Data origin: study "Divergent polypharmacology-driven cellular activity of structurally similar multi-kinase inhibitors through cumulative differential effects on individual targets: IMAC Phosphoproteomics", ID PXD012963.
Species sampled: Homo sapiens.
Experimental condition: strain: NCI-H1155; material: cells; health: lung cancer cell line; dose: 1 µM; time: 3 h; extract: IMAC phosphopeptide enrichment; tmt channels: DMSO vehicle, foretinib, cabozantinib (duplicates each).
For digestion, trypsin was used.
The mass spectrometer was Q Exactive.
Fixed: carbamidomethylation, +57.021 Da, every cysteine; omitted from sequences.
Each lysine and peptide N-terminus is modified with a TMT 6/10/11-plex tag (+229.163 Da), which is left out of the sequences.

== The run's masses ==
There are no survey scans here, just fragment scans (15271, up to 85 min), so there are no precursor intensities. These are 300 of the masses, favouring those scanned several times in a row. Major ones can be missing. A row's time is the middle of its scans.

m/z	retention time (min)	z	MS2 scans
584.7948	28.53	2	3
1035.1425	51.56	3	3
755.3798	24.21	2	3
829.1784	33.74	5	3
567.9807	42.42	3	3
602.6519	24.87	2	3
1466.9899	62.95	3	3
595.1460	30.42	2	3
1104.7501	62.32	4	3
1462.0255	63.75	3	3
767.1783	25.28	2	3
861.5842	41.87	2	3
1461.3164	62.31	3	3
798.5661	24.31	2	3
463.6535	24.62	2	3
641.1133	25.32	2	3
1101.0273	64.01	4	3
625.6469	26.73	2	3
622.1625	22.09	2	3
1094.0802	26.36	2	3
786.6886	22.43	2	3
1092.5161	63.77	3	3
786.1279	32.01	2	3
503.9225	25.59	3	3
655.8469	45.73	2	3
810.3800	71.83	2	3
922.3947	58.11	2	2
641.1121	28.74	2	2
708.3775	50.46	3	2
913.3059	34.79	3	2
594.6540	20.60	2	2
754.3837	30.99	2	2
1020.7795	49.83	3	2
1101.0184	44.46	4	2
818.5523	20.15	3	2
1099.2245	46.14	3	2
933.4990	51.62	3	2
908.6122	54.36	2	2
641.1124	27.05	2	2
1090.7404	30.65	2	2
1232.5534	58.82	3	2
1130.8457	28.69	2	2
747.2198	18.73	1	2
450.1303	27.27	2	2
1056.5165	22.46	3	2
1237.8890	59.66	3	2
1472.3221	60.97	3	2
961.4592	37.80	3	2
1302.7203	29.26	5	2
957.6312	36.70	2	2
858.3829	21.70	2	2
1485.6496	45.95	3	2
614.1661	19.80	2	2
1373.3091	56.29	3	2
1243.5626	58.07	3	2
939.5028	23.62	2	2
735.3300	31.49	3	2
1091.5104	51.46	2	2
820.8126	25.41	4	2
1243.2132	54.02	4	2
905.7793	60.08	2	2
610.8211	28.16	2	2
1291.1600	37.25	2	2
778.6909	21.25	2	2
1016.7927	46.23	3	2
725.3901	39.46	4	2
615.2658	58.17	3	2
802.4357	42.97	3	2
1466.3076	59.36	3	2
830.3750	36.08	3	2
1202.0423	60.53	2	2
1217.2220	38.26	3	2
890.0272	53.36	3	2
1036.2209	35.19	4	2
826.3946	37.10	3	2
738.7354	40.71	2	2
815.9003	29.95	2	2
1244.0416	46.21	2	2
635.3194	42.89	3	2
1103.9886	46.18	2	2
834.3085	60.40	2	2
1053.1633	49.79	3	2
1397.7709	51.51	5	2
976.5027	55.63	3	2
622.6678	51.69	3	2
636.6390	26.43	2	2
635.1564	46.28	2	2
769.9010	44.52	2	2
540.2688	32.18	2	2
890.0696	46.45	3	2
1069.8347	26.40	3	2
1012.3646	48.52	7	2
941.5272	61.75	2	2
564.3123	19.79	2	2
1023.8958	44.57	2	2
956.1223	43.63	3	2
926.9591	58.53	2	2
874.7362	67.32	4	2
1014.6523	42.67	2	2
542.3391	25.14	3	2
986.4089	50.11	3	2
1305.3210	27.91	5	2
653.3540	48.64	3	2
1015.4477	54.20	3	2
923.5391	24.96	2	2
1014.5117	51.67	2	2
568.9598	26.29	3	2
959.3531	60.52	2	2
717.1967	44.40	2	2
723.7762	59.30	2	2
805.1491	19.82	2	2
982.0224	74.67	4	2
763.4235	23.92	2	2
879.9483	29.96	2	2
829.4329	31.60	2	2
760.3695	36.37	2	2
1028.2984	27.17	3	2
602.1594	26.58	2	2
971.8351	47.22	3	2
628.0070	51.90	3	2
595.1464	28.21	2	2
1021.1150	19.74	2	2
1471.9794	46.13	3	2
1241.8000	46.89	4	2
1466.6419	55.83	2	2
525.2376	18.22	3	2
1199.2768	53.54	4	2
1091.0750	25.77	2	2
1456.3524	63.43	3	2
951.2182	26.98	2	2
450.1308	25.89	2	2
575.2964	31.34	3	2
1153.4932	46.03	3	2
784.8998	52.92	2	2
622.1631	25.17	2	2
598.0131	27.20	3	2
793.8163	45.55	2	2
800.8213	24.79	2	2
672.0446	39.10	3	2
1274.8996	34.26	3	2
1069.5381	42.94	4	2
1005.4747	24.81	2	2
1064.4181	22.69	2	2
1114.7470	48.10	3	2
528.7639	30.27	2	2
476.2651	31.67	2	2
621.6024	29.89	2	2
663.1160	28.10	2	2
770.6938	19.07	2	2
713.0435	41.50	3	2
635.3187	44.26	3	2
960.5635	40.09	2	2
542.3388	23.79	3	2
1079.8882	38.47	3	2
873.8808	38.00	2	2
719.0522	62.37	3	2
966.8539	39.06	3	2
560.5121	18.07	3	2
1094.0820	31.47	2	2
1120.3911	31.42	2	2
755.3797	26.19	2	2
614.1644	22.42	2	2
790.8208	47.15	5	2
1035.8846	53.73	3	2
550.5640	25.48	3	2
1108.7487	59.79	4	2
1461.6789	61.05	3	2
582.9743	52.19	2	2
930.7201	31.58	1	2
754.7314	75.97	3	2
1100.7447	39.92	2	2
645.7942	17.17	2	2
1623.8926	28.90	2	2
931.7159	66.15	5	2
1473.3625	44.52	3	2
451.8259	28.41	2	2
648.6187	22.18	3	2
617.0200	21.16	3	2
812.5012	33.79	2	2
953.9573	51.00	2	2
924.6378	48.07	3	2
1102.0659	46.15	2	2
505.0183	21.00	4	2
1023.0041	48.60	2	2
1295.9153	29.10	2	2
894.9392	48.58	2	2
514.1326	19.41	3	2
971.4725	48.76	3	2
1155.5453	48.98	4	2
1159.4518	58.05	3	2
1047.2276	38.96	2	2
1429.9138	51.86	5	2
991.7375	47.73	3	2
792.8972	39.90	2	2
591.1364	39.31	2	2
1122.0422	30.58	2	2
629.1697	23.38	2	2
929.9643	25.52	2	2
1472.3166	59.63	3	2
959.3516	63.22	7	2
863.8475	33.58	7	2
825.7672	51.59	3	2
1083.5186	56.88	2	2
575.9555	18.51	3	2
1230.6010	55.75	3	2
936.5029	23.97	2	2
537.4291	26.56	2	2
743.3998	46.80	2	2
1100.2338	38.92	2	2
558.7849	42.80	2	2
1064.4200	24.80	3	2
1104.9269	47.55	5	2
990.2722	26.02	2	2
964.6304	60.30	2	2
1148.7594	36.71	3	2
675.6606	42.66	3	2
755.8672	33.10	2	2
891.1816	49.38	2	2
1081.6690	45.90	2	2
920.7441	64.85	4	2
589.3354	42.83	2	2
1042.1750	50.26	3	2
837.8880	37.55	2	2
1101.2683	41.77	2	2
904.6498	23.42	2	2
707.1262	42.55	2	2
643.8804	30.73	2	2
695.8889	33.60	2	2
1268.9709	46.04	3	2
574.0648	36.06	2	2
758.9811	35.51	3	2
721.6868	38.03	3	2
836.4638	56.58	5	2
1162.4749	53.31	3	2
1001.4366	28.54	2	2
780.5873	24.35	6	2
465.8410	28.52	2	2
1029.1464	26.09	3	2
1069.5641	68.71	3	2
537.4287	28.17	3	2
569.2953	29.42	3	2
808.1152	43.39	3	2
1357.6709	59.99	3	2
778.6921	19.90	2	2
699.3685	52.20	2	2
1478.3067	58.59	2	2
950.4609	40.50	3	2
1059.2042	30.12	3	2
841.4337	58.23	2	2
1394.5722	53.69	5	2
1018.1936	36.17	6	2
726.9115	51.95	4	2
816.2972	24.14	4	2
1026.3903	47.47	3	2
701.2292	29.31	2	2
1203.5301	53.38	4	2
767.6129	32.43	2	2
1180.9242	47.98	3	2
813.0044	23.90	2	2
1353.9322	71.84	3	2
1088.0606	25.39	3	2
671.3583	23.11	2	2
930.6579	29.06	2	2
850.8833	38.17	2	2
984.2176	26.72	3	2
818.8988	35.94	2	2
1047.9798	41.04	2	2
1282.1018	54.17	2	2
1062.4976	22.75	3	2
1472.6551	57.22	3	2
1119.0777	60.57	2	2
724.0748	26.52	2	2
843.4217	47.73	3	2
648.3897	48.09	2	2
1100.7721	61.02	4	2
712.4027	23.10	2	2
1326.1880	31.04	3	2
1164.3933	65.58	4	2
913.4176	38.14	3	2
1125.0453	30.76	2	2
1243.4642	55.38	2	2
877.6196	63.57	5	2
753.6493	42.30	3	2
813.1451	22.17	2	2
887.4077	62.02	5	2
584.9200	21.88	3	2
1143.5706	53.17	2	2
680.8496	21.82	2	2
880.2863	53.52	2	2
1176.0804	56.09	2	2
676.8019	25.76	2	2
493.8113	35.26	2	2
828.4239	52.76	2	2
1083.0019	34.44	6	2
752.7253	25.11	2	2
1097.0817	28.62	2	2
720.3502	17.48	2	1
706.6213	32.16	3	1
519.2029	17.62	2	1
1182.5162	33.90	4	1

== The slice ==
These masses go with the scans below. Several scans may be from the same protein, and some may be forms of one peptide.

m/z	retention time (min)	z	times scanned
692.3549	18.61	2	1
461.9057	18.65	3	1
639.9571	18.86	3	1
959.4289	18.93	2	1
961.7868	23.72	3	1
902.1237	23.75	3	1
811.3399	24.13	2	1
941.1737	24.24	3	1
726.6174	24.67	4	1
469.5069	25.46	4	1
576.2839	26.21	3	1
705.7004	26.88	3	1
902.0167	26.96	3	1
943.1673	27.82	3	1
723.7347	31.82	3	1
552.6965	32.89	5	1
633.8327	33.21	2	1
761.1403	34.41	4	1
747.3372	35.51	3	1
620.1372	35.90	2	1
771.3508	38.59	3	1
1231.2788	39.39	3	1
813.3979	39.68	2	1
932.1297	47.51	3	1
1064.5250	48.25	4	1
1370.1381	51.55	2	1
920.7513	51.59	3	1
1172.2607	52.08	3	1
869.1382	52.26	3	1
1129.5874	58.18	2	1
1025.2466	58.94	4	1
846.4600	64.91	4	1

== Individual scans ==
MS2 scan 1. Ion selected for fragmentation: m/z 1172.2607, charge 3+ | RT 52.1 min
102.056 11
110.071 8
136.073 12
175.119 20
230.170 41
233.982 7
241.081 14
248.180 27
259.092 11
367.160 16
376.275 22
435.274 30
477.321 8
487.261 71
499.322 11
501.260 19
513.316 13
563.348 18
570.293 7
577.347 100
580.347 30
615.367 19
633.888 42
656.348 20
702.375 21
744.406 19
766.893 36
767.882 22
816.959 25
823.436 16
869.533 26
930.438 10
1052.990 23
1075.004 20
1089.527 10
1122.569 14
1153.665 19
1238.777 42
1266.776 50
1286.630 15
Peptide matches:
  RVVLGDGVQLPPGDYSTTPGGTLFSTT[+79.9663]PGGTR via the M+2 peak: moderate
  RVVLGDGVQLPPGDYSTTPGGTLFS[+79.9663]TTPGGTR via the M+2 peak: very low
Too few site-determining ions to place the modification firmly.
Protein: Eukaryotic translation initiation factor 4E-binding protein 1 (EIF4EBP1, Q13541), if the peptide is right
Identified fragments under the best match:
102.056 11 ?
110.071 8 ?
136.073 12 immonium Y
175.119 20 y_1
230.170 41 whole tag
233.982 7 ?
241.081 14 ?
248.180 27 ?
259.092 11 ?
367.160 16 internal-PPGD
376.275 22 ?
435.274 30 b_6^2+
477.321 8 ?
487.261 71 y_5
499.322 11 ?
501.260 19 ?
513.316 13 b_8^2+
563.348 18 ?
570.293 7 y_6-H3PO4
577.347 100 b_9^2+
580.347 30 ?
615.367 19 ?
633.888 42 b_10^2+
656.348 20 ?
702.375 21 ?
744.406 19 ?
766.893 36 y_16-H3PO4^2+
767.882 22 ?
816.959 25 b_14^2+
823.436 16 ?
869.533 26 b_6
930.438 10 ?
1052.990 23 ?
1075.004 20 y_22-H3PO4^2+
1089.527 10 ?
1122.569 14 ?
1153.665 19 ?
1238.777 42 a_10
1266.776 50 b_10
1286.630 15 ?

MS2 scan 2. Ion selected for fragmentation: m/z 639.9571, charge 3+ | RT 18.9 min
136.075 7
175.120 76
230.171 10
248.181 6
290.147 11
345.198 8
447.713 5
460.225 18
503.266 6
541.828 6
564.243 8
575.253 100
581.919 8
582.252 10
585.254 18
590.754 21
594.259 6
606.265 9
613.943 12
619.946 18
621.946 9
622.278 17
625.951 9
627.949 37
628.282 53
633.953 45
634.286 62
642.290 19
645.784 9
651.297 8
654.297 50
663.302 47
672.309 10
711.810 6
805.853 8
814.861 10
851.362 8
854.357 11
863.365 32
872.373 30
Peptide matches:
  DDDYRGGGDRYEDR: very high
Protein: Eukaryotic translation initiation factor 4B (EIF4B, P23588)
Identified fragments:
136.075 7 immonium Y
175.120 76 y_1
230.171 10 whole tag
248.181 6 ?
290.147 11 y_2
345.198 8 b_1
447.713 5 b_5^2+
460.225 18 b_2
503.266 6 ?
541.828 6 ?
564.243 8 y_4-H2O
575.253 100 b_3
581.919 8 ?
582.252 10 y_4
585.254 18 ?
590.754 21 b_9^2+
594.259 6 ?
606.265 9 ?
613.943 12 ?
619.946 18 ?
621.946 9 ?
622.278 17 ?
625.951 9 ?
627.949 37 ?
628.282 53 ?
633.953 45 precursor-H2O^3+
634.286 62 precursor-NH3^3+
642.290 19 ?
645.784 9 ?
651.297 8 ?
654.297 50 ?
663.302 47 y_11-H2O^2+
672.309 10 y_11^2+
711.810 6 ?
805.853 8 b_12-H2O^2+
814.861 10 b_12^2+
851.362 8 ?
854.357 11 ?
863.365 32 b_13-H2O^2+
872.373 30 b_13^2+

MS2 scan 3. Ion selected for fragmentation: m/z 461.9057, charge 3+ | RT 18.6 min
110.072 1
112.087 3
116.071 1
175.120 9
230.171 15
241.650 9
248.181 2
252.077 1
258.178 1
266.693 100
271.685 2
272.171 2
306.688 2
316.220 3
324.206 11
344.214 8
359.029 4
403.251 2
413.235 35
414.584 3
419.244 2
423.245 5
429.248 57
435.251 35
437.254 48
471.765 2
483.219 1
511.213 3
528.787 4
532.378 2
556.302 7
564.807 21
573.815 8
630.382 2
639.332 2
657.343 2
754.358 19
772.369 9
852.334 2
Peptide matches:
  NS[+79.9663]PEDKR: very high
Protein: Eukaryotic translation initiation factor 4E-binding protein 1 (EIF4EBP1, Q13541)
Identified fragments:
110.072 1 ?
112.087 3 immonium R-NH3
116.071 1 ?
175.120 9 y_1
230.171 15 whole tag
241.650 9 ?
248.181 2 ?
252.077 1 ?
258.178 1 y_2-NH3^2+
266.693 100 y_2^2+
271.685 2 ?
272.171 2 ?
306.688 2 ?
316.220 3 a_1
324.206 11 y_3^2+
344.214 8 b_1
359.029 4 ?
403.251 2 ?
413.235 35 b_2-H3PO4
414.584 3 ?
419.244 2 ?
423.245 5 ?
429.248 57 precursor-H3PO4^3+
435.251 35 ?
437.254 48 y_5^2+
471.765 2 y_6-H3PO4^2+
483.219 1 a_2
511.213 3 b_2
528.787 4 ?
532.378 2 y_2
556.302 7 ?
564.807 21 ?
573.815 8 ?
630.382 2 y_3-NH3
639.332 2 b_4-H3PO4
657.343 2 ?
754.358 19 b_5-H3PO4
772.369 9 ?
852.334 2 b_5

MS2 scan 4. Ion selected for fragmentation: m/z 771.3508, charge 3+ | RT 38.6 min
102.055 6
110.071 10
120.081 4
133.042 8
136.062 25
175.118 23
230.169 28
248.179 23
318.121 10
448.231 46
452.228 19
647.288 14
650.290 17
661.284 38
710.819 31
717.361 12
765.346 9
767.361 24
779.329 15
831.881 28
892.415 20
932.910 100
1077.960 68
Peptide matches:
  ELCRDECEVLESDLCR: high
Protein: Tyrosine-protein kinase transmembrane receptor ROR2 (ROR2, Q01974)
Identified fragments:
102.055 6 immonium E
110.071 10 ?
120.081 4 ?
133.042 8 immonium C(cam)
136.062 25 ?
175.118 23 y_1
230.169 28 whole tag
248.179 23 ?
318.121 10 y_2-NH3
448.231 46 y_3
452.228 19 b_5^2+
647.288 14 ?
650.290 17 y_5
661.284 38 b_8^2+
710.819 31 b_9^2+
717.361 12 ?
765.346 9 precursor-H2O^3+
767.361 24 b_10^2+
779.329 15 y_6
831.881 28 b_11^2+
892.415 20 y_7
932.910 100 b_13^2+
1077.960 68 ?

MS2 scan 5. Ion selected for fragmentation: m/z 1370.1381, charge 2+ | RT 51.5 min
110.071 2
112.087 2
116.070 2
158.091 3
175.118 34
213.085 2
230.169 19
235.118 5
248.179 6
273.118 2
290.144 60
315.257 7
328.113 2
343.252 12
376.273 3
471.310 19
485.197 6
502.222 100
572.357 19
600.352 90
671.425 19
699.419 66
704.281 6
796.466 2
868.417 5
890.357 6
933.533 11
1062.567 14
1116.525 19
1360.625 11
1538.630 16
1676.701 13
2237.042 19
Peptide matches:
  LQEVPHEGPMCDLLWSDPDDR via the M+1 peak: very high
Protein: Serine/threonine-protein phosphatase 2A catalytic subunit alpha isoform (PPP2CA, P67775) (or a close relative)
Identified fragments:
110.071 2 immonium H
112.087 2 immonium R-NH3
116.070 2 ?
158.091 3 y_1-NH3
175.118 34 y_1
213.085 2 internal-DP
230.169 19 whole tag
235.118 5 internal-PH
248.179 6 ?
273.118 2 y_2-NH3
290.144 60 y_2
315.257 7 a_1
328.113 2 internal-DPD
343.252 12 b_1
376.273 3 ?
471.310 19 b_2
485.197 6 y_4-NH3
502.222 100 y_4
572.357 19 a_3
600.352 90 b_3
671.425 19 a_4
699.419 66 b_4
704.281 6 y_6
796.466 2 b_5
868.417 5 b_13^2+
890.357 6 y_7
933.533 11 b_6
1062.567 14 b_7
1116.525 19 y_9
1360.625 11 precursor-H2O^2+
1538.630 16 ?
1676.701 13 y_14
2237.042 19 b_17

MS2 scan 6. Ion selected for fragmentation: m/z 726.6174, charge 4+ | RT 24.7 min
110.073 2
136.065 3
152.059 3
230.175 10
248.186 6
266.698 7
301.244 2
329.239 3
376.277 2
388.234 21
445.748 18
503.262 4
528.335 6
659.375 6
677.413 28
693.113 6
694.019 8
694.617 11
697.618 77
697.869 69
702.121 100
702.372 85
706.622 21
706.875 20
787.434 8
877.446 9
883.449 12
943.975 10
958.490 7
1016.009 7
Peptide matches:
  VQAMQIS[+79.9663]SEKEEDDNEKR: low
  VQAMQISS[+79.9663]EKEEDDNEKR: low
Too few site-determining ions to place the modification firmly.
Protein: Protein CDV3 homolog (CDV3, Q9UKY7)
Identified fragments under the best match:
110.073 2 ?
136.065 3 ?
152.059 3 ?
230.175 10 ?
248.186 6 ?
266.698 7 ?
301.244 2 a_1
329.239 3 b_1
376.277 2 ?
388.234 21 y_4^2+
445.748 18 y_5^2+
503.262 4 y_6^2+
528.335 6 b_3
659.375 6 b_4
677.413 28 ?
693.113 6 ?
694.019 8 ?
694.617 11 ?
697.618 77 ?
697.869 69 ?
702.121 100 precursor-H3PO4^4+
702.372 85 precursor-H3PO4^4+ iso1
706.622 21 ?
706.875 20 ?
787.434 8 b_5
877.446 9 ?
883.449 12 ?
943.975 10 ?
958.490 7 b_13-H3PO4^2+
1016.009 7 b_14-H3PO4^2+

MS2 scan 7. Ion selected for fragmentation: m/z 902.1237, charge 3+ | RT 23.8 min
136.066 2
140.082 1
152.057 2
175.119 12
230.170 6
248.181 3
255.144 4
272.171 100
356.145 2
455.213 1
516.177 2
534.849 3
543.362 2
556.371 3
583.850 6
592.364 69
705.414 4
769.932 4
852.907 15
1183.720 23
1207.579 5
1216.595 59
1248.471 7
Peptide matches:
  VRKPEDPEECPEEVYDPR via the M+2 peak: high
Protein: PSME3-interacting protein (PSME3IP1, Q9GZU8)
Identified fragments:
136.066 2 ?
140.082 1 ?
152.057 2 ?
175.119 12 y_1
230.170 6 whole tag
248.181 3 ?
255.144 4 y_2-NH3
272.171 100 y_2
356.145 2 internal-PEE
455.213 1 internal-PEEV
516.177 2 internal-PEEC
534.849 3 b_5^2+
543.362 2 ?
556.371 3 ?
583.850 6 b_6-NH3^2+
592.364 69 b_6^2+
705.414 4 b_8^2+
769.932 4 b_9^2+
852.907 15 ?
1183.720 23 b_6
1207.579 5 b_16-NH3^2+
1216.595 59 ?
1248.471 7 ?

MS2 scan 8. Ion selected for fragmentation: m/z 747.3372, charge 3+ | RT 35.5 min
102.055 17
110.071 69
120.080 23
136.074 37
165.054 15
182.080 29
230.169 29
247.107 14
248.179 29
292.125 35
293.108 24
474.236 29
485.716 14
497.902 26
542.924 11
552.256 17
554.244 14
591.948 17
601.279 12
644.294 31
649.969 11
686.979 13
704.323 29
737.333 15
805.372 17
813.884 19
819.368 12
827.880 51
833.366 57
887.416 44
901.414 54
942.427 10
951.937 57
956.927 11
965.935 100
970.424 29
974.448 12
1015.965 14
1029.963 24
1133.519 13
Peptide matches:
  EDTEEHHLRDYFEQY: very high
Protein: Heterogeneous nuclear ribonucleoprotein A1 (HNRNPA1, P09651) (or a close relative)
Identified fragments:
102.055 17 immonium E
110.071 69 immonium H
120.080 23 immonium F
136.074 37 immonium Y
165.054 15 ?
182.080 29 y_1
230.169 29 whole tag
247.107 14 ?
248.179 29 ?
292.125 35 y_2-H2O
293.108 24 y_2-NH3
474.236 29 b_2
485.716 14 b_6^2+
497.902 26 ?
542.924 11 ?
552.256 17 ?
554.244 14 b_7^2+
591.948 17 ?
601.279 12 ?
644.294 31 ?
649.969 11 ?
686.979 13 ?
704.323 29 b_4
737.333 15 ?
805.372 17 a_5
813.884 19 ?
819.368 12 b_11-NH3^2+
827.880 51 b_11^2+
833.366 57 b_5
887.416 44 ?
901.414 54 b_12^2+
942.427 10 a_6
951.937 57 ?
956.927 11 b_13-H2O^2+
965.935 100 b_13^2+
970.424 29 b_6
974.448 12 ?
1015.965 14 ?
1029.963 24 b_14^2+
1133.519 13 y_8

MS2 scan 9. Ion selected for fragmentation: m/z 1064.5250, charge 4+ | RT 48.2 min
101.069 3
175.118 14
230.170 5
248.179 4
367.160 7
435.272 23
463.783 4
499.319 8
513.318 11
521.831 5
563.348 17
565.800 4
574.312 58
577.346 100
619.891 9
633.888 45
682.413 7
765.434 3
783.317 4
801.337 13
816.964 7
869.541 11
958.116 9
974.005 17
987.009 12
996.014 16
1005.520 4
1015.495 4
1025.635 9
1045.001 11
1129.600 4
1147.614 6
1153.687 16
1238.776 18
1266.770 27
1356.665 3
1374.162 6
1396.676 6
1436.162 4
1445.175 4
Peptide matches:
  RVVLGDGVQLPPGDYSTT[+79.9663]PGGTLFSTT[+79.9663]PGGTRIIYDR via the M+2 peak: low
  RVVLGDGVQLPPGDYS[+79.9663]TTPGGTLFSTT[+79.9663]PGGTRIIYDR via the M+2 peak: very low
  RVVLGDGVQLPPGDYSTT[+79.9663]PGGTLFS[+79.9663]TTPGGTRIIYDR via the M+2 peak: very low
  RVVLGDGVQLPPGDY[+79.9663]STTPGGTLFSTT[+79.9663]PGGTRIIYDR via the M+2 peak: very low
Too few site-determining ions to place the modification firmly.
Protein: Eukaryotic translation initiation factor 4E-binding protein 1 (EIF4EBP1, Q13541), if the peptide is right
Identified fragments under the best match:
101.069 3 immonium Q
175.118 14 y_1
230.170 5 whole tag
248.179 4 ?
367.160 7 internal-PPGD
435.272 23 b_6^2+
463.783 4 b_7^2+
499.319 8 ?
513.318 11 b_8^2+
521.831 5 ?
563.348 17 ?
565.800 4 y_10-NH3^2+
574.312 58 y_10^2+
577.346 100 b_9^2+
619.891 9 ?
633.888 45 b_10^2+
682.413 7 b_11^2+
765.434 3 ?
783.317 4 ?
801.337 13 ?
816.964 7 b_14^2+
869.541 11 b_6
958.116 9 ?
974.005 17 ?
987.009 12 ?
996.014 16 y_19-H3PO4^2+
1005.520 4 ?
1015.495 4 ?
1025.635 9 b_8
1045.001 11 y_19^2+
1129.600 4 y_10-H2O
1147.614 6 y_10
1153.687 16 b_9
1238.776 18 a_10
1266.770 27 b_10
1356.665 3 ?
1374.162 6 ?
1396.676 6 ?
1436.162 4 ?
1445.175 4 y_27-H3PO4^2+

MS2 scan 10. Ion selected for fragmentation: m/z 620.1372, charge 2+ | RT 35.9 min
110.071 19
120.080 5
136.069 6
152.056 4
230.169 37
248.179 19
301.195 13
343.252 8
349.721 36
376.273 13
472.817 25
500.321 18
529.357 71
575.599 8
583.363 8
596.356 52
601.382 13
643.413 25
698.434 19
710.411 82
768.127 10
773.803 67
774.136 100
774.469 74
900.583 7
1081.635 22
Peptide matches: no peptide assigned

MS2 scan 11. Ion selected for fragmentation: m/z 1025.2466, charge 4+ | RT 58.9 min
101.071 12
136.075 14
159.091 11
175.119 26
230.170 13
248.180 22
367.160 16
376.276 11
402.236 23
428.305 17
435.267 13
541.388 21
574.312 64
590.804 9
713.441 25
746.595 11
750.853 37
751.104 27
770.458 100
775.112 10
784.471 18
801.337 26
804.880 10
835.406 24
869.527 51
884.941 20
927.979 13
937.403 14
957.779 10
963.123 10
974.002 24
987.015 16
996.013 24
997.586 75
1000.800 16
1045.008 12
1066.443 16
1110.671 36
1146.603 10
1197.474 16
Peptide matches:
  VVLGDGVQLPPGDYSTT[+79.9663]PGGTLFSTT[+79.9663]PGGTRIIYDR via the M+1 peak: very low
  VVLGDGVQLPPGDYSTT[+79.9663]PGGTLFS[+79.9663]TTPGGTRIIYDR via the M+1 peak: very low
  VVLGDGVQLPPGDYS[+79.9663]TTPGGTLFSTT[+79.9663]PGGTRIIYDR via the M+1 peak: very low
  VVLGDGVQLPPGDYSTT[+79.9663]PGGT[+79.9663]LFSTTPGGTRIIYDR via the M+1 peak: very low
Too few site-determining ions to place the modification firmly.
Protein: Eukaryotic translation initiation factor 4E-binding protein 1 (EIF4EBP1, Q13541), if the peptide is right
Identified fragments under the best match:
101.071 12 immonium Q
136.075 14 immonium Y
159.091 11 ?
175.119 26 y_1
230.170 13 whole tag
248.180 22 ?
367.160 16 internal-PPGD
376.276 11 ?
402.236 23 ?
428.305 17 b_2
435.267 13 ?
541.388 21 b_3
574.312 64 y_10^2+
590.804 9 ?
713.441 25 b_5
746.595 11 ?
750.853 37 ?
751.104 27 ?
770.458 100 b_6
775.112 10 ?
784.471 18 ?
801.337 26 ?
804.880 10 ?
835.406 24 ?
869.527 51 b_7
884.941 20 ?
927.979 13 ?
937.403 14 ?
957.779 10 ?
963.123 10 ?
974.002 24 ?
987.015 16 ?
996.013 24 y_19-H3PO4^2+
997.586 75 b_8
1000.800 16 ?
1045.008 12 y_19^2+
1066.443 16 ?
1110.671 36 b_9
1146.603 10 ?
1197.474 16 ?

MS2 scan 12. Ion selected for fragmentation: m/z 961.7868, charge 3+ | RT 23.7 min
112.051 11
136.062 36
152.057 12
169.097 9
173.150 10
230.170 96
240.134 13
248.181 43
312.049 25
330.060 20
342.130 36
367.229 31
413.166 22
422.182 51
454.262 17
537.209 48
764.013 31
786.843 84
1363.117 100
Peptide matches:
  HSLALGSATEDKDSMETDDCSR: low
Protein: Nucleoporin NUP188 (NUP188, Q5SRE5), if the peptide is right
Identified fragments:
112.051 11 ?
136.062 36 ?
152.057 12 ?
169.097 9 ?
173.150 10 ?
230.170 96 whole tag
240.134 13 ?
248.181 43 ?
312.049 25 ?
330.060 20 ?
342.130 36 ?
367.229 31 b_1
413.166 22 ?
422.182 51 y_3
454.262 17 b_2
537.209 48 y_4
764.013 31 ?
786.843 84 y_11^2+
1363.117 100 ?

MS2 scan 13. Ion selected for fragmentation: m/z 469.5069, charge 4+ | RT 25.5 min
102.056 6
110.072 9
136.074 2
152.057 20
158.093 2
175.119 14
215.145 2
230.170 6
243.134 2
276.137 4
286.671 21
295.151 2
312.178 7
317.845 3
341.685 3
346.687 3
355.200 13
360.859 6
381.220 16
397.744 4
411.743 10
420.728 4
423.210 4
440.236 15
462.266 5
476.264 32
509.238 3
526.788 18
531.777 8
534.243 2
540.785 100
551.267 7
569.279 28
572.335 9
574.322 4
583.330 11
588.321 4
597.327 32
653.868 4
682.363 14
Peptide matches:
  RADHLEELLEQHR: very high
Protein: Centrosomal protein of 131 kDa (CEP131, Q9UPN4)
Identified fragments:
102.056 6 immonium E
110.072 9 immonium H
136.074 2 ?
152.057 20 ?
158.093 2 y_1-NH3
175.119 14 y_1
215.145 2 ?
230.170 6 whole tag
243.134 2 internal-LE
276.137 4 y_4-H2O^2+
286.671 21 b_3^2+
295.151 2 y_2-NH3
312.178 7 y_2
317.845 3 b_6^3+
341.685 3 y_5^2+
346.687 3 b_4-NH3^2+
355.200 13 b_4^2+
360.859 6 b_7^3+
381.220 16 ?
397.744 4 ?
411.743 10 b_5^2+
420.728 4 ?
423.210 4 y_3-NH3
440.236 15 y_3
462.266 5 ?
476.264 32 b_6^2+
509.238 3 internal-HLEE
526.788 18 ?
531.777 8 b_7-H2O^2+
534.243 2 ?
540.785 100 b_7^2+
551.267 7 y_4-H2O
569.279 28 y_4
572.335 9 b_3
574.322 4 ?
583.330 11 ?
588.321 4 b_8-H2O^2+
597.327 32 b_8^2+
653.868 4 b_9^2+
682.363 14 y_5

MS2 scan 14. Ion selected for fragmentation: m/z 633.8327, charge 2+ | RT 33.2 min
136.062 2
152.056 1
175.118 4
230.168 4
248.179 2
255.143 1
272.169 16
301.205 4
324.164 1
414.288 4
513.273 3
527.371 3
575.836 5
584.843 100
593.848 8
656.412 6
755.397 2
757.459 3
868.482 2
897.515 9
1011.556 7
Peptide matches:
  ALLETAS[+79.9663]PR: very high
Protein: Centromere protein T (CENPT, Q96BT3)
Identified fragments:
136.062 2 ?
152.056 1 ?
175.118 4 y_1
230.168 4 whole tag
248.179 2 ?
255.143 1 y_2-NH3
272.169 16 y_2
301.205 4 b_1
324.164 1 ?
414.288 4 b_2
513.273 3 y_5-H3PO4
527.371 3 b_3
575.836 5 ?
584.843 100 precursor-H3PO4^2+
593.848 8 ?
656.412 6 b_4
755.397 2 y_7-H3PO4
757.459 3 b_5
868.482 2 y_8-H3PO4
897.515 9 b_7-H3PO4
1011.556 7 ?

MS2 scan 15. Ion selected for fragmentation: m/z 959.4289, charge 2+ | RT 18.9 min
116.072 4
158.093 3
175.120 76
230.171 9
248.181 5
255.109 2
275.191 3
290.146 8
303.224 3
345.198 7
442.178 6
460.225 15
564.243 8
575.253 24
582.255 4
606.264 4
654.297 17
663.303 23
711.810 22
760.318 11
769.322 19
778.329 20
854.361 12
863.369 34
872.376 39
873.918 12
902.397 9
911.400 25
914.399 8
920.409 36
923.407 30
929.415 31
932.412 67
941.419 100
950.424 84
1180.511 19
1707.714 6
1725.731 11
The same neutral mass as scan 2, in a different charge state and at about the same time. Shared peaks include that scan's b_1, b_2, b_3, b_13^2+, y_1, y_2 and y_4.
Peptide matches:
  DDDYRGGGDRYEDR: very high
Protein: Eukaryotic translation initiation factor 4B (EIF4B, P23588)
Identified fragments:
116.072 4 ?
158.093 3 y_1-NH3
175.120 76 y_1
230.171 9 whole tag
248.181 5 ?
255.109 2 ?
275.191 3 ?
290.146 8 y_2
303.224 3 ?
345.198 7 b_1
442.178 6 ?
460.225 15 b_2
564.243 8 y_4-H2O
575.253 24 b_3
582.255 4 y_4
606.264 4 ?
654.297 17 ?
663.303 23 y_11-H2O^2+
711.810 22 ?
760.318 11 ?
769.322 19 ?
778.329 20 y_13-H2O^2+
854.361 12 ?
863.369 34 b_13-H2O^2+
872.376 39 b_13^2+
873.918 12 ?
902.397 9 ?
911.400 25 ?
914.399 8 ?
920.409 36 ?
923.407 30 ?
929.415 31 ?
932.412 67 ?
941.419 100 ?
950.424 84 precursor-H2O^2+
1180.511 19 b_9
1707.714 6 ?
1725.731 11 b_13-H2O

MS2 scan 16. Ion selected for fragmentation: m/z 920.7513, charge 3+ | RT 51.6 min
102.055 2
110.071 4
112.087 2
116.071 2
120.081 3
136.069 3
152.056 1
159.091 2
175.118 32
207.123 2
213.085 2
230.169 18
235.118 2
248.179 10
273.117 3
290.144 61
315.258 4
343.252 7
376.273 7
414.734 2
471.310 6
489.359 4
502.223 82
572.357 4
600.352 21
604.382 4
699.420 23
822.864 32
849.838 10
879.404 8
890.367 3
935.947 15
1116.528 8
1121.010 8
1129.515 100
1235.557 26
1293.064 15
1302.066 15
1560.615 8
Peptide matches:
  LQEVPHEGPMCDLLWSDPDDR with a sodium ion in place of a proton (+21.982 Da); the site is not settled: high
Protein: Serine/threonine-protein phosphatase 2A catalytic subunit alpha isoform (PPP2CA, P67775) (or a close relative)
Identified fragments:
102.055 2 immonium E
110.071 4 immonium H
112.087 2 immonium R-NH3
116.071 2 ?
120.081 3 ?
136.069 3 ?
152.056 1 ?
159.091 2 immonium W
175.118 32 y_1
207.123 2 internal-PH-CO
213.085 2 internal-DP
230.169 18 whole tag
235.118 2 internal-PH
248.179 10 ?
273.117 3 y_2-NH3
290.144 61 y_2
315.258 4 a_1
343.252 7 b_1
376.273 7 ?
414.734 2 ?
471.310 6 b_2
489.359 4 ?
502.223 82 y_4
572.357 4 a_3
600.352 21 b_3
604.382 4 ?
699.420 23 b_4
822.864 32 b_12^2+
849.838 10 y_14^2+
879.404 8 b_13^2+
890.367 3 y_7
935.947 15 b_14^2+
1116.528 8 y_9
1121.010 8 b_17-H2O^2+
1129.515 100 ?
1235.557 26 ?
1293.064 15 ?
1302.066 15 ?
1560.615 8 ?

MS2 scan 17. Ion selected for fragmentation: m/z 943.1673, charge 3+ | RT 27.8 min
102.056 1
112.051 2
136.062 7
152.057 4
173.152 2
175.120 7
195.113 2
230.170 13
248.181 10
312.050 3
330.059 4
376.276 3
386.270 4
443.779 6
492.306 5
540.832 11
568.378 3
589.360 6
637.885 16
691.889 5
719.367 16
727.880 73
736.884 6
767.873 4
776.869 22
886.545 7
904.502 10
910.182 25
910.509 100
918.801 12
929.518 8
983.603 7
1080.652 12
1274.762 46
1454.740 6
Peptide matches:
  RLS[+79.9663]SSESPQRDPPPPPPPPPLLR via the M+1 peak: very low
  RLSS[+79.9663]SESPQRDPPPPPPPPPLLR via the M+1 peak: very low
  RLSSS[+79.9663]ESPQRDPPPPPPPPPLLR via the M+1 peak: very low
  RLSSSES[+79.9663]PQRDPPPPPPPPPLLR via the M+1 peak: very low
Too few site-determining ions to place the modification firmly.
Protein: Testis-specific Y-encoded-like protein 2 (TSPYL2, Q9H2G4)
Identified fragments under the best match:
102.056 1 immonium E
112.051 2 ?
136.062 7 ?
152.057 4 ?
173.152 2 ?
175.120 7 y_1
195.113 2 internal-PP
230.170 13 whole tag
248.181 10 ?
312.050 3 ?
330.059 4 ?
376.276 3 ?
386.270 4 b_1
443.779 6 y_8^2+
492.306 5 y_9^2+
540.832 11 y_10^2+
568.378 3 b_3-H3PO4
589.360 6 y_11^2+
637.885 16 y_12^2+
691.889 5 ?
719.367 16 ?
727.880 73 b_11-H3PO4^2+
736.884 6 ?
767.873 4 b_11-H2O^2+
776.869 22 b_11^2+
886.545 7 y_8
904.502 10 ?
910.182 25 precursor-H3PO4^3+
910.509 100 precursor-H3PO4^3+ iso1
918.801 12 ?
929.518 8 y_17^2+
983.603 7 y_9
1080.652 12 y_10
1274.762 46 y_12
1454.740 6 b_11-H3PO4

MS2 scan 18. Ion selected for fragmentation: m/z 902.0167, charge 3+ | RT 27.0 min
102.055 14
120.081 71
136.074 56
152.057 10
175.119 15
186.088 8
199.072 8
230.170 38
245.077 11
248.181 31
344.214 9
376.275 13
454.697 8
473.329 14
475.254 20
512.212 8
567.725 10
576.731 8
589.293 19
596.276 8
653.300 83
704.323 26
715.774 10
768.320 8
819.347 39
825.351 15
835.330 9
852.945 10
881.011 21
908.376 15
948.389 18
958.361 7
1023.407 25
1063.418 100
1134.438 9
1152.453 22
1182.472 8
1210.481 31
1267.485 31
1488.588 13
Peptide matches:
  GGMNDDEDFYDEDM[+15.9949]GDGGGGSYR: very high
Protein: Zinc finger CCCH domain-containing protein 4 (ZC3H4, Q9UPT8)
Identified fragments:
102.055 14 immonium E
120.081 71 immonium F
136.074 56 immonium Y
152.057 10 ?
175.119 15 y_1
186.088 8 ?
199.072 8 ?
230.170 38 whole tag
245.077 11 internal-DE
248.181 31 ?
344.214 9 b_2
376.275 13 ?
454.697 8 ?
473.329 14 ?
475.254 20 b_3
512.212 8 ?
567.725 10 ?
576.731 8 ?
589.293 19 b_4
596.276 8 y_6
653.300 83 y_7
704.323 26 b_5
715.774 10 ?
768.320 8 y_8
819.347 39 b_6
825.351 15 y_9
835.330 9 ?
852.945 10 ?
881.011 21 ?
908.376 15 ?
948.389 18 b_7
958.361 7 ?
1023.407 25 y_11-CH4SO
1063.418 100 b_8
1134.438 9 ?
1152.453 22 y_12-CH4SO
1182.472 8 ?
1210.481 31 b_9
1267.485 31 y_13-CH4SO
1488.588 13 b_11

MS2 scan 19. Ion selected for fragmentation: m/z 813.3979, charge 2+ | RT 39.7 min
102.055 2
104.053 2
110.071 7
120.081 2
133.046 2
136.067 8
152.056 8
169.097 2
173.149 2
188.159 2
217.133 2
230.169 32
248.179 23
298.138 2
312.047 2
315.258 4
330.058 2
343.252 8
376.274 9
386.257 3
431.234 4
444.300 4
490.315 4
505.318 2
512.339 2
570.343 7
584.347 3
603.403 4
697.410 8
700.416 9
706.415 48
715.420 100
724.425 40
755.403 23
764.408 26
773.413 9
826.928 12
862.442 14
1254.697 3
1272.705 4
Peptide matches:
  LTGS[+79.9663]TSS[+79.9663]LNK: low
  LTGS[+79.9663]TS[+79.9663]SLNK: very low
  LTGS[+79.9663]T[+79.9663]SSLNK: very low
  LTGSTS[+79.9663]S[+79.9663]LNK: very low
Too few site-determining ions to place the modification firmly.
Protein: Exocyst complex component 1 (EXOC1, Q9NV70), if the peptide is right
Identified fragments under the best match:
102.055 2 ?
104.053 2 ?
110.071 7 ?
120.081 2 ?
133.046 2 ?
136.067 8 ?
152.056 8 ?
169.097 2 ?
173.149 2 ?
188.159 2 ?
217.133 2 ?
230.169 32 whole tag
248.179 23 ?
298.138 2 ?
312.047 2 ?
315.258 4 a_1
330.058 2 ?
343.252 8 b_1
376.274 9 y_1
386.257 3 ?
431.234 4 ?
444.300 4 b_2
490.315 4 y_2
505.318 2 ?
512.339 2 ?
570.343 7 b_4-H3PO4
584.347 3 ?
603.403 4 y_3
697.410 8 ?
700.416 9 ?
706.415 48 ?
715.420 100 ?
724.425 40 ?
755.403 23 ?
764.408 26 precursor-H3PO4^2+
773.413 9 ?
826.928 12 ?
862.442 14 ?
1254.697 3 ?
1272.705 4 ?

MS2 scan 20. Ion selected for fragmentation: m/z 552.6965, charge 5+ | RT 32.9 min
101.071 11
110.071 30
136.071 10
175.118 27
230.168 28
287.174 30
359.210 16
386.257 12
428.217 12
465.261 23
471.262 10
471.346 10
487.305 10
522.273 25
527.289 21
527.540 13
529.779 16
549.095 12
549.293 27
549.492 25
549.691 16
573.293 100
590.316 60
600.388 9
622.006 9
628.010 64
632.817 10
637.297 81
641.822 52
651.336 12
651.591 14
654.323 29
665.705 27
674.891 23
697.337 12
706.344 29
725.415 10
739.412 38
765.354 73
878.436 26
Peptide matches:
  EYDQLLKEHSELQDRLER: very high
Protein: B-cell receptor-associated protein 29 (BCAP29, Q9UHQ4)
Identified fragments:
101.071 11 immonium Q
110.071 30 immonium H
136.071 10 ?
175.118 27 y_1
230.168 28 whole tag
287.174 30 y_4^2+
359.210 16 b_1
386.257 12 ?
428.217 12 y_10^3+
465.261 23 y_7^2+
471.262 10 ?
471.346 10 internal-LK
487.305 10 internal-KE
522.273 25 b_2
527.289 21 ?
527.540 13 ?
529.779 16 y_8^2+
549.095 12 precursor-H2O^5+
549.293 27 precursor-NH3^5+
549.492 25 precursor-NH3^5+ iso1
549.691 16 precursor-NH3^5+ iso2
573.293 100 y_9^2+
590.316 60 y_12^3+
600.388 9 internal-LKE
622.006 9 ?
628.010 64 y_13^3+
632.817 10 y_10-H2O^2+
637.297 81 b_3
641.822 52 y_10^2+
651.336 12 ?
651.591 14 ?
654.323 29 ?
665.705 27 y_14^3+
674.891 23 b_7^2+
697.337 12 y_11-H2O^2+
706.344 29 y_11^2+
725.415 10 ?
739.412 38 b_8^2+
765.354 73 b_4
878.436 26 b_5

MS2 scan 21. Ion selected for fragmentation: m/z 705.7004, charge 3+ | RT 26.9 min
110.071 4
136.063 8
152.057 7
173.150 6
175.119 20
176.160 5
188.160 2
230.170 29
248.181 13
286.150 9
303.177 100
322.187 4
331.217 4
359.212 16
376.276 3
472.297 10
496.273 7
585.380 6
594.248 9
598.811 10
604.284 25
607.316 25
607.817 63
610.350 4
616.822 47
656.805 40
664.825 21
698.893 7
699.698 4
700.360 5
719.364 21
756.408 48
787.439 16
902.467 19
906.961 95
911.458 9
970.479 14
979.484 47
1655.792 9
Peptide matches:
  EILSDDKHDWDQR: very high
Protein: CLIP-associating protein 2 (CLASP2, O75122)
Identified fragments:
110.071 4 immonium H
136.063 8 ?
152.057 7 ?
173.150 6 ?
175.119 20 y_1
176.160 5 ?
188.160 2 ?
230.170 29 whole tag
248.181 13 ?
286.150 9 y_2-NH3
303.177 100 y_2
322.187 4 ?
331.217 4 a_1
359.212 16 b_1
376.276 3 ?
472.297 10 b_2
496.273 7 ?
585.380 6 b_3
594.248 9 ?
598.811 10 ?
604.284 25 y_4
607.316 25 y_7^2+
607.817 63 ?
610.350 4 internal-DKH
616.822 47 ?
656.805 40 ?
664.825 21 y_8^2+
698.893 7 b_8^2+
699.698 4 precursor-H2O^3+
700.360 5 ?
719.364 21 ?
756.408 48 b_9^2+
787.439 16 b_5
902.467 19 b_6
906.961 95 b_11^2+
911.458 9 ?
970.479 14 ?
979.484 47 ?
1655.792 9 ?

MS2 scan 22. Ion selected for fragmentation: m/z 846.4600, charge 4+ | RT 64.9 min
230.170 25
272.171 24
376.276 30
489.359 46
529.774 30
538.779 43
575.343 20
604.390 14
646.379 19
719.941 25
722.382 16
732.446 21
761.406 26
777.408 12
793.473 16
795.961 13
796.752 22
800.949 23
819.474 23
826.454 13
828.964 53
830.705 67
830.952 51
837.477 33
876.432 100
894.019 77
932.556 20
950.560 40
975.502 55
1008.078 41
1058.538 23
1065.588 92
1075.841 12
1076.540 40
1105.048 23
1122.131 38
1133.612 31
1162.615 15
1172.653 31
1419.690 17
Peptide matches:
  MTLADDVTLDDLIM[+15.9949]AKDDLSGADIK: high
Protein: 26S proteasome regulatory subunit 4 (PSMC1, P62191)
Identified fragments:
230.170 25 whole tag
272.171 24 ?
376.276 30 y_1
489.359 46 y_2
529.774 30 ?
538.779 43 ?
575.343 20 b_3
604.390 14 y_3
646.379 19 b_4
719.941 25 ?
722.382 16 ?
732.446 21 y_5
761.406 26 b_5
777.408 12 ?
793.473 16 ?
795.961 13 y_11^2+
796.752 22 ?
800.949 23 ?
819.474 23 y_6
826.454 13 ?
828.964 53 ?
830.705 67 ?
830.952 51 ?
837.477 33 ?
876.432 100 b_6
894.019 77 ?
932.556 20 y_7
950.560 40 ?
975.502 55 b_7
1008.078 41 ?
1058.538 23 b_8-H2O
1065.588 92 ?
1075.841 12 ?
1076.540 40 b_8
1105.048 23 ?
1122.131 38 ?
1133.612 31 ?
1162.615 15 y_9
1172.653 31 ?
1419.690 17 b_11

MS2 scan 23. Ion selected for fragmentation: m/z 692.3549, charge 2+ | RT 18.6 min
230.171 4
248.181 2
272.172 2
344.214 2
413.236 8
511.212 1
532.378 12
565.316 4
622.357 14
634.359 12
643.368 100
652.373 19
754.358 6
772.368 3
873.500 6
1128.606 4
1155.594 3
The same neutral mass as scan 3, in a different charge state and at about the same time. Recurring here: that scan's b_1, b_2 and y_2.
Peptide matches:
  NS[+79.9663]PEDKR: high
Protein: Eukaryotic translation initiation factor 4E-binding protein 1 (EIF4EBP1, Q13541)
Identified fragments:
230.171 4 whole tag
248.181 2 ?
272.172 2 ?
344.214 2 b_1
413.236 8 b_2-H3PO4
511.212 1 b_2
532.378 12 y_2
565.316 4 ?
622.357 14 ?
634.359 12 ?
643.368 100 precursor-H3PO4^2+
652.373 19 ?
754.358 6 b_5-H3PO4
772.368 3 ?
873.500 6 y_5
1128.606 4 ?
1155.594 3 ?

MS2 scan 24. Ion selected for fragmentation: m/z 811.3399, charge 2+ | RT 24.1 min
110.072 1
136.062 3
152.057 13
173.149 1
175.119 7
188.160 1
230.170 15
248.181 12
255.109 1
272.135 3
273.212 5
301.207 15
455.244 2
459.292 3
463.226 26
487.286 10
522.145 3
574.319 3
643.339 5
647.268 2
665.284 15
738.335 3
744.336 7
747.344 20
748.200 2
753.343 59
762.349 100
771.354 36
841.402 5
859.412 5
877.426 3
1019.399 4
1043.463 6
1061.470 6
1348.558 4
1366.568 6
Peptide matches:
  AWSS[+79.9663]TDSDSSNR: moderate
  AWSST[+79.9663]DSDSSNR: very low
Too few site-determining ions to place the modification firmly.
Protein: cAMP-regulated phosphoprotein 21 (ARPP21, Q9UBL0)
Identified fragments under the best match:
110.072 1 ?
136.062 3 ?
152.057 13 ?
173.149 1 ?
175.119 7 y_1
188.160 1 ?
230.170 15 whole tag
248.181 12 ?
255.109 1 ?
272.135 3 y_2-NH3
273.212 5 a_1
301.207 15 b_1
455.244 2 ?
459.292 3 a_2
463.226 26 y_4
487.286 10 b_2
522.145 3 ?
574.319 3 b_3
643.339 5 b_4-H3PO4
647.268 2 y_6-H2O
665.284 15 y_6
738.335 3 ?
744.336 7 ?
747.344 20 ?
748.200 2 ?
753.343 59 ?
762.349 100 precursor-H3PO4^2+
771.354 36 ?
841.402 5 ?
859.412 5 b_6-H3PO4
877.426 3 ?
1019.399 4 ?
1043.463 6 ?
1061.470 6 b_8-H3PO4
1348.558 4 ?
1366.568 6 ?

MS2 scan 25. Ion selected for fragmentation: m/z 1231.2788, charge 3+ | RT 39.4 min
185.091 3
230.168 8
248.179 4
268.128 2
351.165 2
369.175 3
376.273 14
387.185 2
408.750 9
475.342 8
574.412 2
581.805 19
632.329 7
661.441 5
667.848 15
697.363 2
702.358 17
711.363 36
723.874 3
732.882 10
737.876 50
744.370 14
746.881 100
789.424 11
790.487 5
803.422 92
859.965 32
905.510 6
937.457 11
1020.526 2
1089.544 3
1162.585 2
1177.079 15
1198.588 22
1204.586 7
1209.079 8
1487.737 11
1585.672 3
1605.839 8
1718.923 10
Peptide matches:
  NKDSGSDTASAIIPSTTPSVDS[+79.9663]DDESVVK via the M+2 peak: high
  NKDSGSDTASAIIPSTTPS[+79.9663]VDSDDESVVK via the M+2 peak: very low
Too few site-determining ions to place the modification firmly.
Protein: Rab11 family-interacting protein 1 (RAB11FIP1, Q6WKZ4)
Identified fragments under the best match:
185.091 3 internal-PS
230.168 8 whole tag
248.179 4 ?
268.128 2 ?
351.165 2 ?
369.175 3 ?
376.273 14 y_1
387.185 2 internal-PSTT
408.750 9 b_3^2+
475.342 8 y_2
574.412 2 y_3
581.805 19 b_7^2+
632.329 7 b_8^2+
661.441 5 y_4
667.848 15 b_9^2+
697.363 2 ?
702.358 17 b_10-H2O^2+
711.363 36 b_10^2+
723.874 3 ?
732.882 10 ?
737.876 50 b_11-H2O^2+
744.370 14 y_12-H3PO4^2+
746.881 100 b_11^2+
789.424 11 ?
790.487 5 y_5
803.422 92 b_12^2+
859.965 32 b_13^2+
905.510 6 y_6
937.457 11 y_16-H3PO4^2+
1020.526 2 y_7
1089.544 3 ?
1162.585 2 ?
1177.079 15 ?
1198.588 22 ?
1204.586 7 y_9-H3PO4
1209.079 8 ?
1487.737 11 y_12-H3PO4
1585.672 3 ?
1605.839 8 b_12
1718.923 10 b_13

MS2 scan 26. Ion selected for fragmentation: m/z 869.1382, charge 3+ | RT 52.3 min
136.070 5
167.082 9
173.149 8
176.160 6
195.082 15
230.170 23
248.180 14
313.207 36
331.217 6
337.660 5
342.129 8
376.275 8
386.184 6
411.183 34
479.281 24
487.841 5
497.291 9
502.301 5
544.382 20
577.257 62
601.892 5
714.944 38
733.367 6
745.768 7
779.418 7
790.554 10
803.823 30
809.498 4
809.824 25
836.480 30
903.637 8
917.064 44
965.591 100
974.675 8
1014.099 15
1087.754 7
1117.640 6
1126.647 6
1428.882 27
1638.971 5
Peptide matches:
  T[+79.9663]PS[+79.9663]PPPPIPEDIALGKK via the M+1 peak: very high
Protein: Zinc finger CCCH domain-containing protein 13 (ZC3H13, Q5T200)
Identified fragments:
136.070 5 ?
167.082 9 ?
173.149 8 ?
176.160 6 ?
195.082 15 ?
230.170 23 whole tag
248.180 14 ?
313.207 36 ?
331.217 6 ?
337.660 5 ?
342.129 8 internal-PED
376.275 8 y_1
386.184 6 ?
411.183 34 b_1
479.281 24 ?
487.841 5 y_5^2+
497.291 9 ?
502.301 5 internal-PPPPI
544.382 20 y_6^2+
577.257 62 b_3-H3PO4
601.892 5 y_7^2+
714.944 38 y_9^2+
733.367 6 ?
745.768 7 ?
779.418 7 ?
790.554 10 y_3
803.823 30 ?
809.498 4 ?
809.824 25 ?
836.480 30 ?
903.637 8 y_4
917.064 44 y_13^2+
965.591 100 y_14^2+
974.675 8 y_5
1014.099 15 ?
1087.754 7 y_6
1117.640 6 ?
1126.647 6 ?
1428.882 27 y_9
1638.971 5 ?

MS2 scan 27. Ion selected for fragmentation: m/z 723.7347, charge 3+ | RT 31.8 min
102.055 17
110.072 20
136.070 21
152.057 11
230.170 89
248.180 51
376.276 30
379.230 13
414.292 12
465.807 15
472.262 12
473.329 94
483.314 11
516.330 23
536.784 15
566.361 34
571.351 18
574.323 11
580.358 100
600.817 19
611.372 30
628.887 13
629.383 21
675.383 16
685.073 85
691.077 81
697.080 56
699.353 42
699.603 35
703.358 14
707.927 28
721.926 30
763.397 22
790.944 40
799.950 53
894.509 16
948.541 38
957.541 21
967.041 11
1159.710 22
Peptide matches:
  TLKETQPWSS[+79.9663]PK: high
  TLKETQPWS[+79.9663]SPK: very low
Too few site-determining ions to place the modification firmly.
Protein: Neurofibromin (NF1, P21359)
Identified fragments under the best match:
102.055 17 immonium E
110.072 20 ?
136.070 21 ?
152.057 11 ?
230.170 89 whole tag
248.180 51 ?
376.276 30 y_1
379.230 13 ?
414.292 12 ?
465.807 15 b_4^2+
472.262 12 ?
473.329 94 y_2
483.314 11 ?
516.330 23 b_5^2+
536.784 15 ?
566.361 34 ?
571.351 18 b_6-H2O^2+
574.323 11 ?
580.358 100 b_6^2+
600.817 19 ?
611.372 30 ?
628.887 13 b_7^2+
629.383 21 y_4-H3PO4
675.383 16 ?
685.073 85 ?
691.077 81 precursor-H3PO4^3+
697.080 56 ?
699.353 42 ?
699.603 35 ?
703.358 14 ?
707.927 28 ?
721.926 30 b_8^2+
763.397 22 ?
790.944 40 ?
799.950 53 b_10-H3PO4^2+
894.509 16 ?
948.541 38 ?
957.541 21 ?
967.041 11 ?
1159.710 22 b_6

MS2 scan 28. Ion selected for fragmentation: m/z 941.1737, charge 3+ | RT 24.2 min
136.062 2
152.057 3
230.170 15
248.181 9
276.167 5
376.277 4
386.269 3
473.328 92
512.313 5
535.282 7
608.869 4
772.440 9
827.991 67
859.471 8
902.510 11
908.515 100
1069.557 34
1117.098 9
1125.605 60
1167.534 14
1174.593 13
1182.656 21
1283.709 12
Peptide matches:
  RGS[+79.9663]LSNAGDPEIVKSPSDPK: low
  RGSLS[+79.9663]NAGDPEIVKSPSDPK: very low
Too few site-determining ions to place the modification firmly.
Protein: Nardilysin (NRDC, O43847)
Identified fragments under the best match:
136.062 2 ?
152.057 3 ?
230.170 15 whole tag
248.181 9 ?
276.167 5 ?
376.277 4 y_1
386.269 3 b_1
473.328 92 y_2
512.313 5 b_3-H3PO4
535.282 7 b_9-H3PO4^2+
608.869 4 y_7^2+
772.440 9 y_5
827.991 67 y_11^2+
859.471 8 y_6
902.510 11 ?
908.515 100 precursor-H3PO4^3+
1069.557 34 b_9-H3PO4
1117.098 9 ?
1125.605 60 ?
1167.534 14 b_9
1174.593 13 ?
1182.656 21 ?
1283.709 12 ?

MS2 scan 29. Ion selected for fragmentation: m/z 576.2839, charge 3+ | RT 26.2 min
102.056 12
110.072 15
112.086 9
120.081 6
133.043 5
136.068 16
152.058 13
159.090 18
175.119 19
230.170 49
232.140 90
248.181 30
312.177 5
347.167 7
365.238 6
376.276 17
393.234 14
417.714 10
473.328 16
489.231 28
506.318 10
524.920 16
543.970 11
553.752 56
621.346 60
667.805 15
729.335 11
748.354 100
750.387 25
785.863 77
Peptide matches:
  YLDESSGGWRDGR: very high
Protein: Deoxyribonuclease-2-alpha (DNASE2, O00115)
Identified fragments:
102.056 12 immonium E
110.072 15 ?
112.086 9 immonium R-NH3
120.081 6 ?
133.043 5 ?
136.068 16 ?
152.058 13 ?
159.090 18 immonium W
175.119 19 y_1
230.170 49 whole tag
232.140 90 y_2
248.181 30 ?
312.177 5 ?
347.167 7 y_3
365.238 6 a_1
376.276 17 ?
393.234 14 b_1
417.714 10 ?
473.328 16 ?
489.231 28 y_9^2+
506.318 10 b_2
524.920 16 ?
543.970 11 ?
553.752 56 y_10^2+
621.346 60 b_3
667.805 15 y_12^2+
729.335 11 ?
748.354 100 b_11^2+
750.387 25 b_4
785.863 77 ?

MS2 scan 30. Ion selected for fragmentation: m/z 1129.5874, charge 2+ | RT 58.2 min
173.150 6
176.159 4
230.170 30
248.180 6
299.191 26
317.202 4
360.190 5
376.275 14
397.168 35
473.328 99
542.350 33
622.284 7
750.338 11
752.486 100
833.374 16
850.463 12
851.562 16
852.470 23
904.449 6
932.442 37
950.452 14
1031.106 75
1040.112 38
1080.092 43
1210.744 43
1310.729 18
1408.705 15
Peptide matches:
  S[+79.9663]PQQTVPYVVPLS[+79.9663]PK: very high
Protein: Sex comb on midleg-like protein 2 (SCML2, Q9UQR0)
Identified fragments:
173.150 6 ?
176.159 4 ?
230.170 30 whole tag
248.180 6 ?
299.191 26 ?
317.202 4 ?
360.190 5 internal-VPY
376.275 14 y_1
397.168 35 b_1
473.328 99 y_2
542.350 33 y_3-H3PO4
622.284 7 b_3
750.338 11 b_4
752.486 100 y_5-H3PO4
833.374 16 b_5-H2O
850.463 12 y_5
851.562 16 y_6-H3PO4
852.470 23 b_6-H3PO4
904.449 6 ?
932.442 37 b_6-H2O
950.452 14 b_6
1031.106 75 ?
1040.112 38 ?
1080.092 43 ?
1210.744 43 y_9-H3PO4
1310.729 18 b_10-H3PO4
1408.705 15 b_10

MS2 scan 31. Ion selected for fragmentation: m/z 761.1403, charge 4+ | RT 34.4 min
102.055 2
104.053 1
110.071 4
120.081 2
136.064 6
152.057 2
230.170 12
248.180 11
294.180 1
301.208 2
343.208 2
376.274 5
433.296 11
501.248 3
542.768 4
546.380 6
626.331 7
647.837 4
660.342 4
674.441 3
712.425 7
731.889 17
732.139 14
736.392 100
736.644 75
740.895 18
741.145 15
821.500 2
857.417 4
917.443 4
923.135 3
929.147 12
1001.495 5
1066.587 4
Peptide matches:
  ALSSSKQS[+79.9663]SSSRDDNMFQIGK via the M+1 peak: very low
  ALS[+79.9663]SSKQSSSSRDDNMFQIGK via the M+1 peak: very low
  ALSS[+79.9663]SKQSSSSRDDNMFQIGK via the M+1 peak: very low
  ALSSS[+79.9663]KQSSSSRDDNMFQIGK via the M+1 peak: very low
Too few site-determining ions to place the modification firmly.
Protein: Activated RNA polymerase II transcriptional coactivator p15 (SUB1, P53999), if the peptide is right
Identified fragments under the best match:
102.055 2 ?
104.053 1 immonium M
110.071 4 ?
120.081 2 immonium F
136.064 6 ?
152.057 2 ?
230.170 12 whole tag
248.180 11 ?
294.180 1 ?
301.208 2 b_1
343.208 2 ?
376.274 5 y_1
433.296 11 y_2
501.248 3 ?
542.768 4 ?
546.380 6 y_3
626.331 7 ?
647.837 4 ?
660.342 4 ?
674.441 3 y_4
712.425 7 ?
731.889 17 ?
732.139 14 ?
736.392 100 precursor-H3PO4^4+
736.644 75 precursor-H3PO4^4+ iso1
740.895 18 ?
741.145 15 ?
821.500 2 y_5
857.417 4 y_13^2+
917.443 4 ?
923.135 3 ?
929.147 12 ?
1001.495 5 ?
1066.587 4 y_7

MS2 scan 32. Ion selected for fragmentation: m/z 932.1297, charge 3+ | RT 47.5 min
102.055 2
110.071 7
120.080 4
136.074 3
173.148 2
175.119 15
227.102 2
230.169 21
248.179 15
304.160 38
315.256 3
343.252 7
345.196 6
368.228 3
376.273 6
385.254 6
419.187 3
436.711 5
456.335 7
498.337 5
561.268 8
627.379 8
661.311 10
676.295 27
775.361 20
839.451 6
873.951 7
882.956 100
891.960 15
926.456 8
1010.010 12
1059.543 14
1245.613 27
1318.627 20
Peptide matches:
  DTDDVPMILVGN[+0.9840]KCDLEDER via the M+1 peak: high
Protein: Ras-related protein Rap-1b (RAP1B, P61224) (or a close relative)
Identified fragments:
102.055 2 immonium E
110.071 7 ?
120.080 4 ?
136.074 3 ?
173.148 2 ?
175.119 15 y_1
227.102 2 ?
230.169 21 whole tag
248.179 15 ?
304.160 38 y_2
315.256 3 ?
343.252 7 ?
345.196 6 b_1
368.228 3 ?
376.273 6 ?
385.254 6 ?
419.187 3 y_3
436.711 5 ?
456.335 7 ?
498.337 5 ?
561.268 8 b_3
627.379 8 ?
661.311 10 y_5
676.295 27 b_4
775.361 20 b_5
839.451 6 ?
873.951 7 ?
882.956 100 ?
891.960 15 ?
926.456 8 ?
1010.010 12 y_15^2+
1059.543 14 y_16^2+
1245.613 27 b_18^2+
1318.627 20 ?

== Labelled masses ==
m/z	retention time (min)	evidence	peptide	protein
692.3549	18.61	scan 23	NS[+79.9663]PEDKR	EIF4EBP1
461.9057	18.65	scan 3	NS[+79.9663]PEDKR	EIF4EBP1
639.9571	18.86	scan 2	DDDYRGGGDRYEDR	EIF4B
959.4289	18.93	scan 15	DDDYRGGGDRYEDR	EIF4B
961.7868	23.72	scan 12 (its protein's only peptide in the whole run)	HSLALGSATEDKDSMETDDCSR (uncertain)	NUP188, if the peptide is right (rests on one peptide)
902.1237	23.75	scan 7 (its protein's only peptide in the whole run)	VRKPEDPEECPEEVYDPR via the M+2 peak	PSME3IP1 (rests on one peptide)
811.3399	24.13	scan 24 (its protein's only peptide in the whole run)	AWSS[+79.9663]TDSDSSNR (site uncertain)	ARPP21 (rests on one peptide)
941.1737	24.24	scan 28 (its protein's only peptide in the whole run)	RGS[+79.9663]LSNAGDPEIVKSPSDPK (site uncertain)	NRDC (rests on one peptide)
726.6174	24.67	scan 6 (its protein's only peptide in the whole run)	VQAMQIS[+79.9663]SEKEEDDNEKR (site uncertain)	CDV3 (rests on one peptide)
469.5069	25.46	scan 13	RADHLEELLEQHR	CEP131
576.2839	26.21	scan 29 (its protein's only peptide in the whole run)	YLDESSGGWRDGR	DNASE2 (rests on one peptide)
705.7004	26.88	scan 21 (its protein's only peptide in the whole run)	EILSDDKHDWDQR	CLASP2 (rests on one peptide)
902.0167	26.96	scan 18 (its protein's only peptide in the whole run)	GGMNDDEDFYDEDM[+15.9949]GDGGGGSYR	ZC3H4 (rests on one peptide)
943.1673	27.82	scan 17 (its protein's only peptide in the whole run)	RLS[+79.9663]SSESPQRDPPPPPPPPPLLR via the M+1 peak (site uncertain)	TSPYL2 (rests on one peptide)
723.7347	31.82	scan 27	TLKETQPWSS[+79.9663]PK (site uncertain)	NF1
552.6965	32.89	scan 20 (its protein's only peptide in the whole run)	EYDQLLKEHSELQDRLER	BCAP29 (rests on one peptide)
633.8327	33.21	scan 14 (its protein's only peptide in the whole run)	ALLETAS[+79.9663]PR	CENPT (rests on one peptide)
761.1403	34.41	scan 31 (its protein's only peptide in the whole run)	ALSSSKQS[+79.9663]SSSRDDNMFQIGK via the M+1 peak (only a guess)	SUB1, if the peptide is right (rests on one peptide)
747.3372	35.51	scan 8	EDTEEHHLRDYFEQY	HNRNPA1 (or a close relative)
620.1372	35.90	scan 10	unknown	-
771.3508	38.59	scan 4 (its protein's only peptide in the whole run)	ELCRDECEVLESDLCR	ROR2 (rests on one peptide)
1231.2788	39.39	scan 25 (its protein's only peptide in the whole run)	NKDSGSDTASAIIPSTTPSVDS[+79.9663]DDESVVK via the M+2 peak (site uncertain)	RAB11FIP1 (rests on one peptide)
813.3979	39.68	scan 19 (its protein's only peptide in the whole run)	LTGS[+79.9663]TSS[+79.9663]LNK (only a guess)	EXOC1, if the peptide is right (rests on one peptide)
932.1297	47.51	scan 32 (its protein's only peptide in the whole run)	DTDDVPMILVGN[+0.9840]KCDLEDER via the M+1 peak	RAP1B (or a close relative) (rests on one peptide)
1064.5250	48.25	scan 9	RVVLGDGVQLPPGDYSTT[+79.9663]PGGTLFSTT[+79.9663]PGGTRIIYDR via the M+2 peak (only a guess)	EIF4EBP1, if the peptide is right
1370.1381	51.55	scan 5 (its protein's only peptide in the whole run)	LQEVPHEGPMCDLLWSDPDDR via the M+1 peak	PPP2CA (or a close relative) (rests on one peptide)
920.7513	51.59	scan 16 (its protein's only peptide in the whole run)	LQEVPHEGPMCDLLWSDPDDR, carrying a sodium ion in place of a proton (+21.982 Da) at an undetermined site	PPP2CA (or a close relative) (rests on one peptide)
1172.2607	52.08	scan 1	RVVLGDGVQLPPGDYSTTPGGTLFSTT[+79.9663]PGGTR via the M+2 peak (uncertain)	EIF4EBP1, if the peptide is right
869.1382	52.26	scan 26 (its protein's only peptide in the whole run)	T[+79.9663]PS[+79.9663]PPPPIPEDIALGKK via the M+1 peak	ZC3H13 (rests on one peptide)
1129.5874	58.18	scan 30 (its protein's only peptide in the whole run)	S[+79.9663]PQQTVPYVVPLS[+79.9663]PK	SCML2 (rests on one peptide)
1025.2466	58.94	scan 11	VVLGDGVQLPPGDYSTT[+79.9663]PGGTLFSTT[+79.9663]PGGTRIIYDR via the M+1 peak (only a guess)	EIF4EBP1, if the peptide is right
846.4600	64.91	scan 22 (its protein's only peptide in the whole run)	MTLADDVTLDDLIM[+15.9949]AKDDLSGADIK	PSMC1 (rests on one peptide)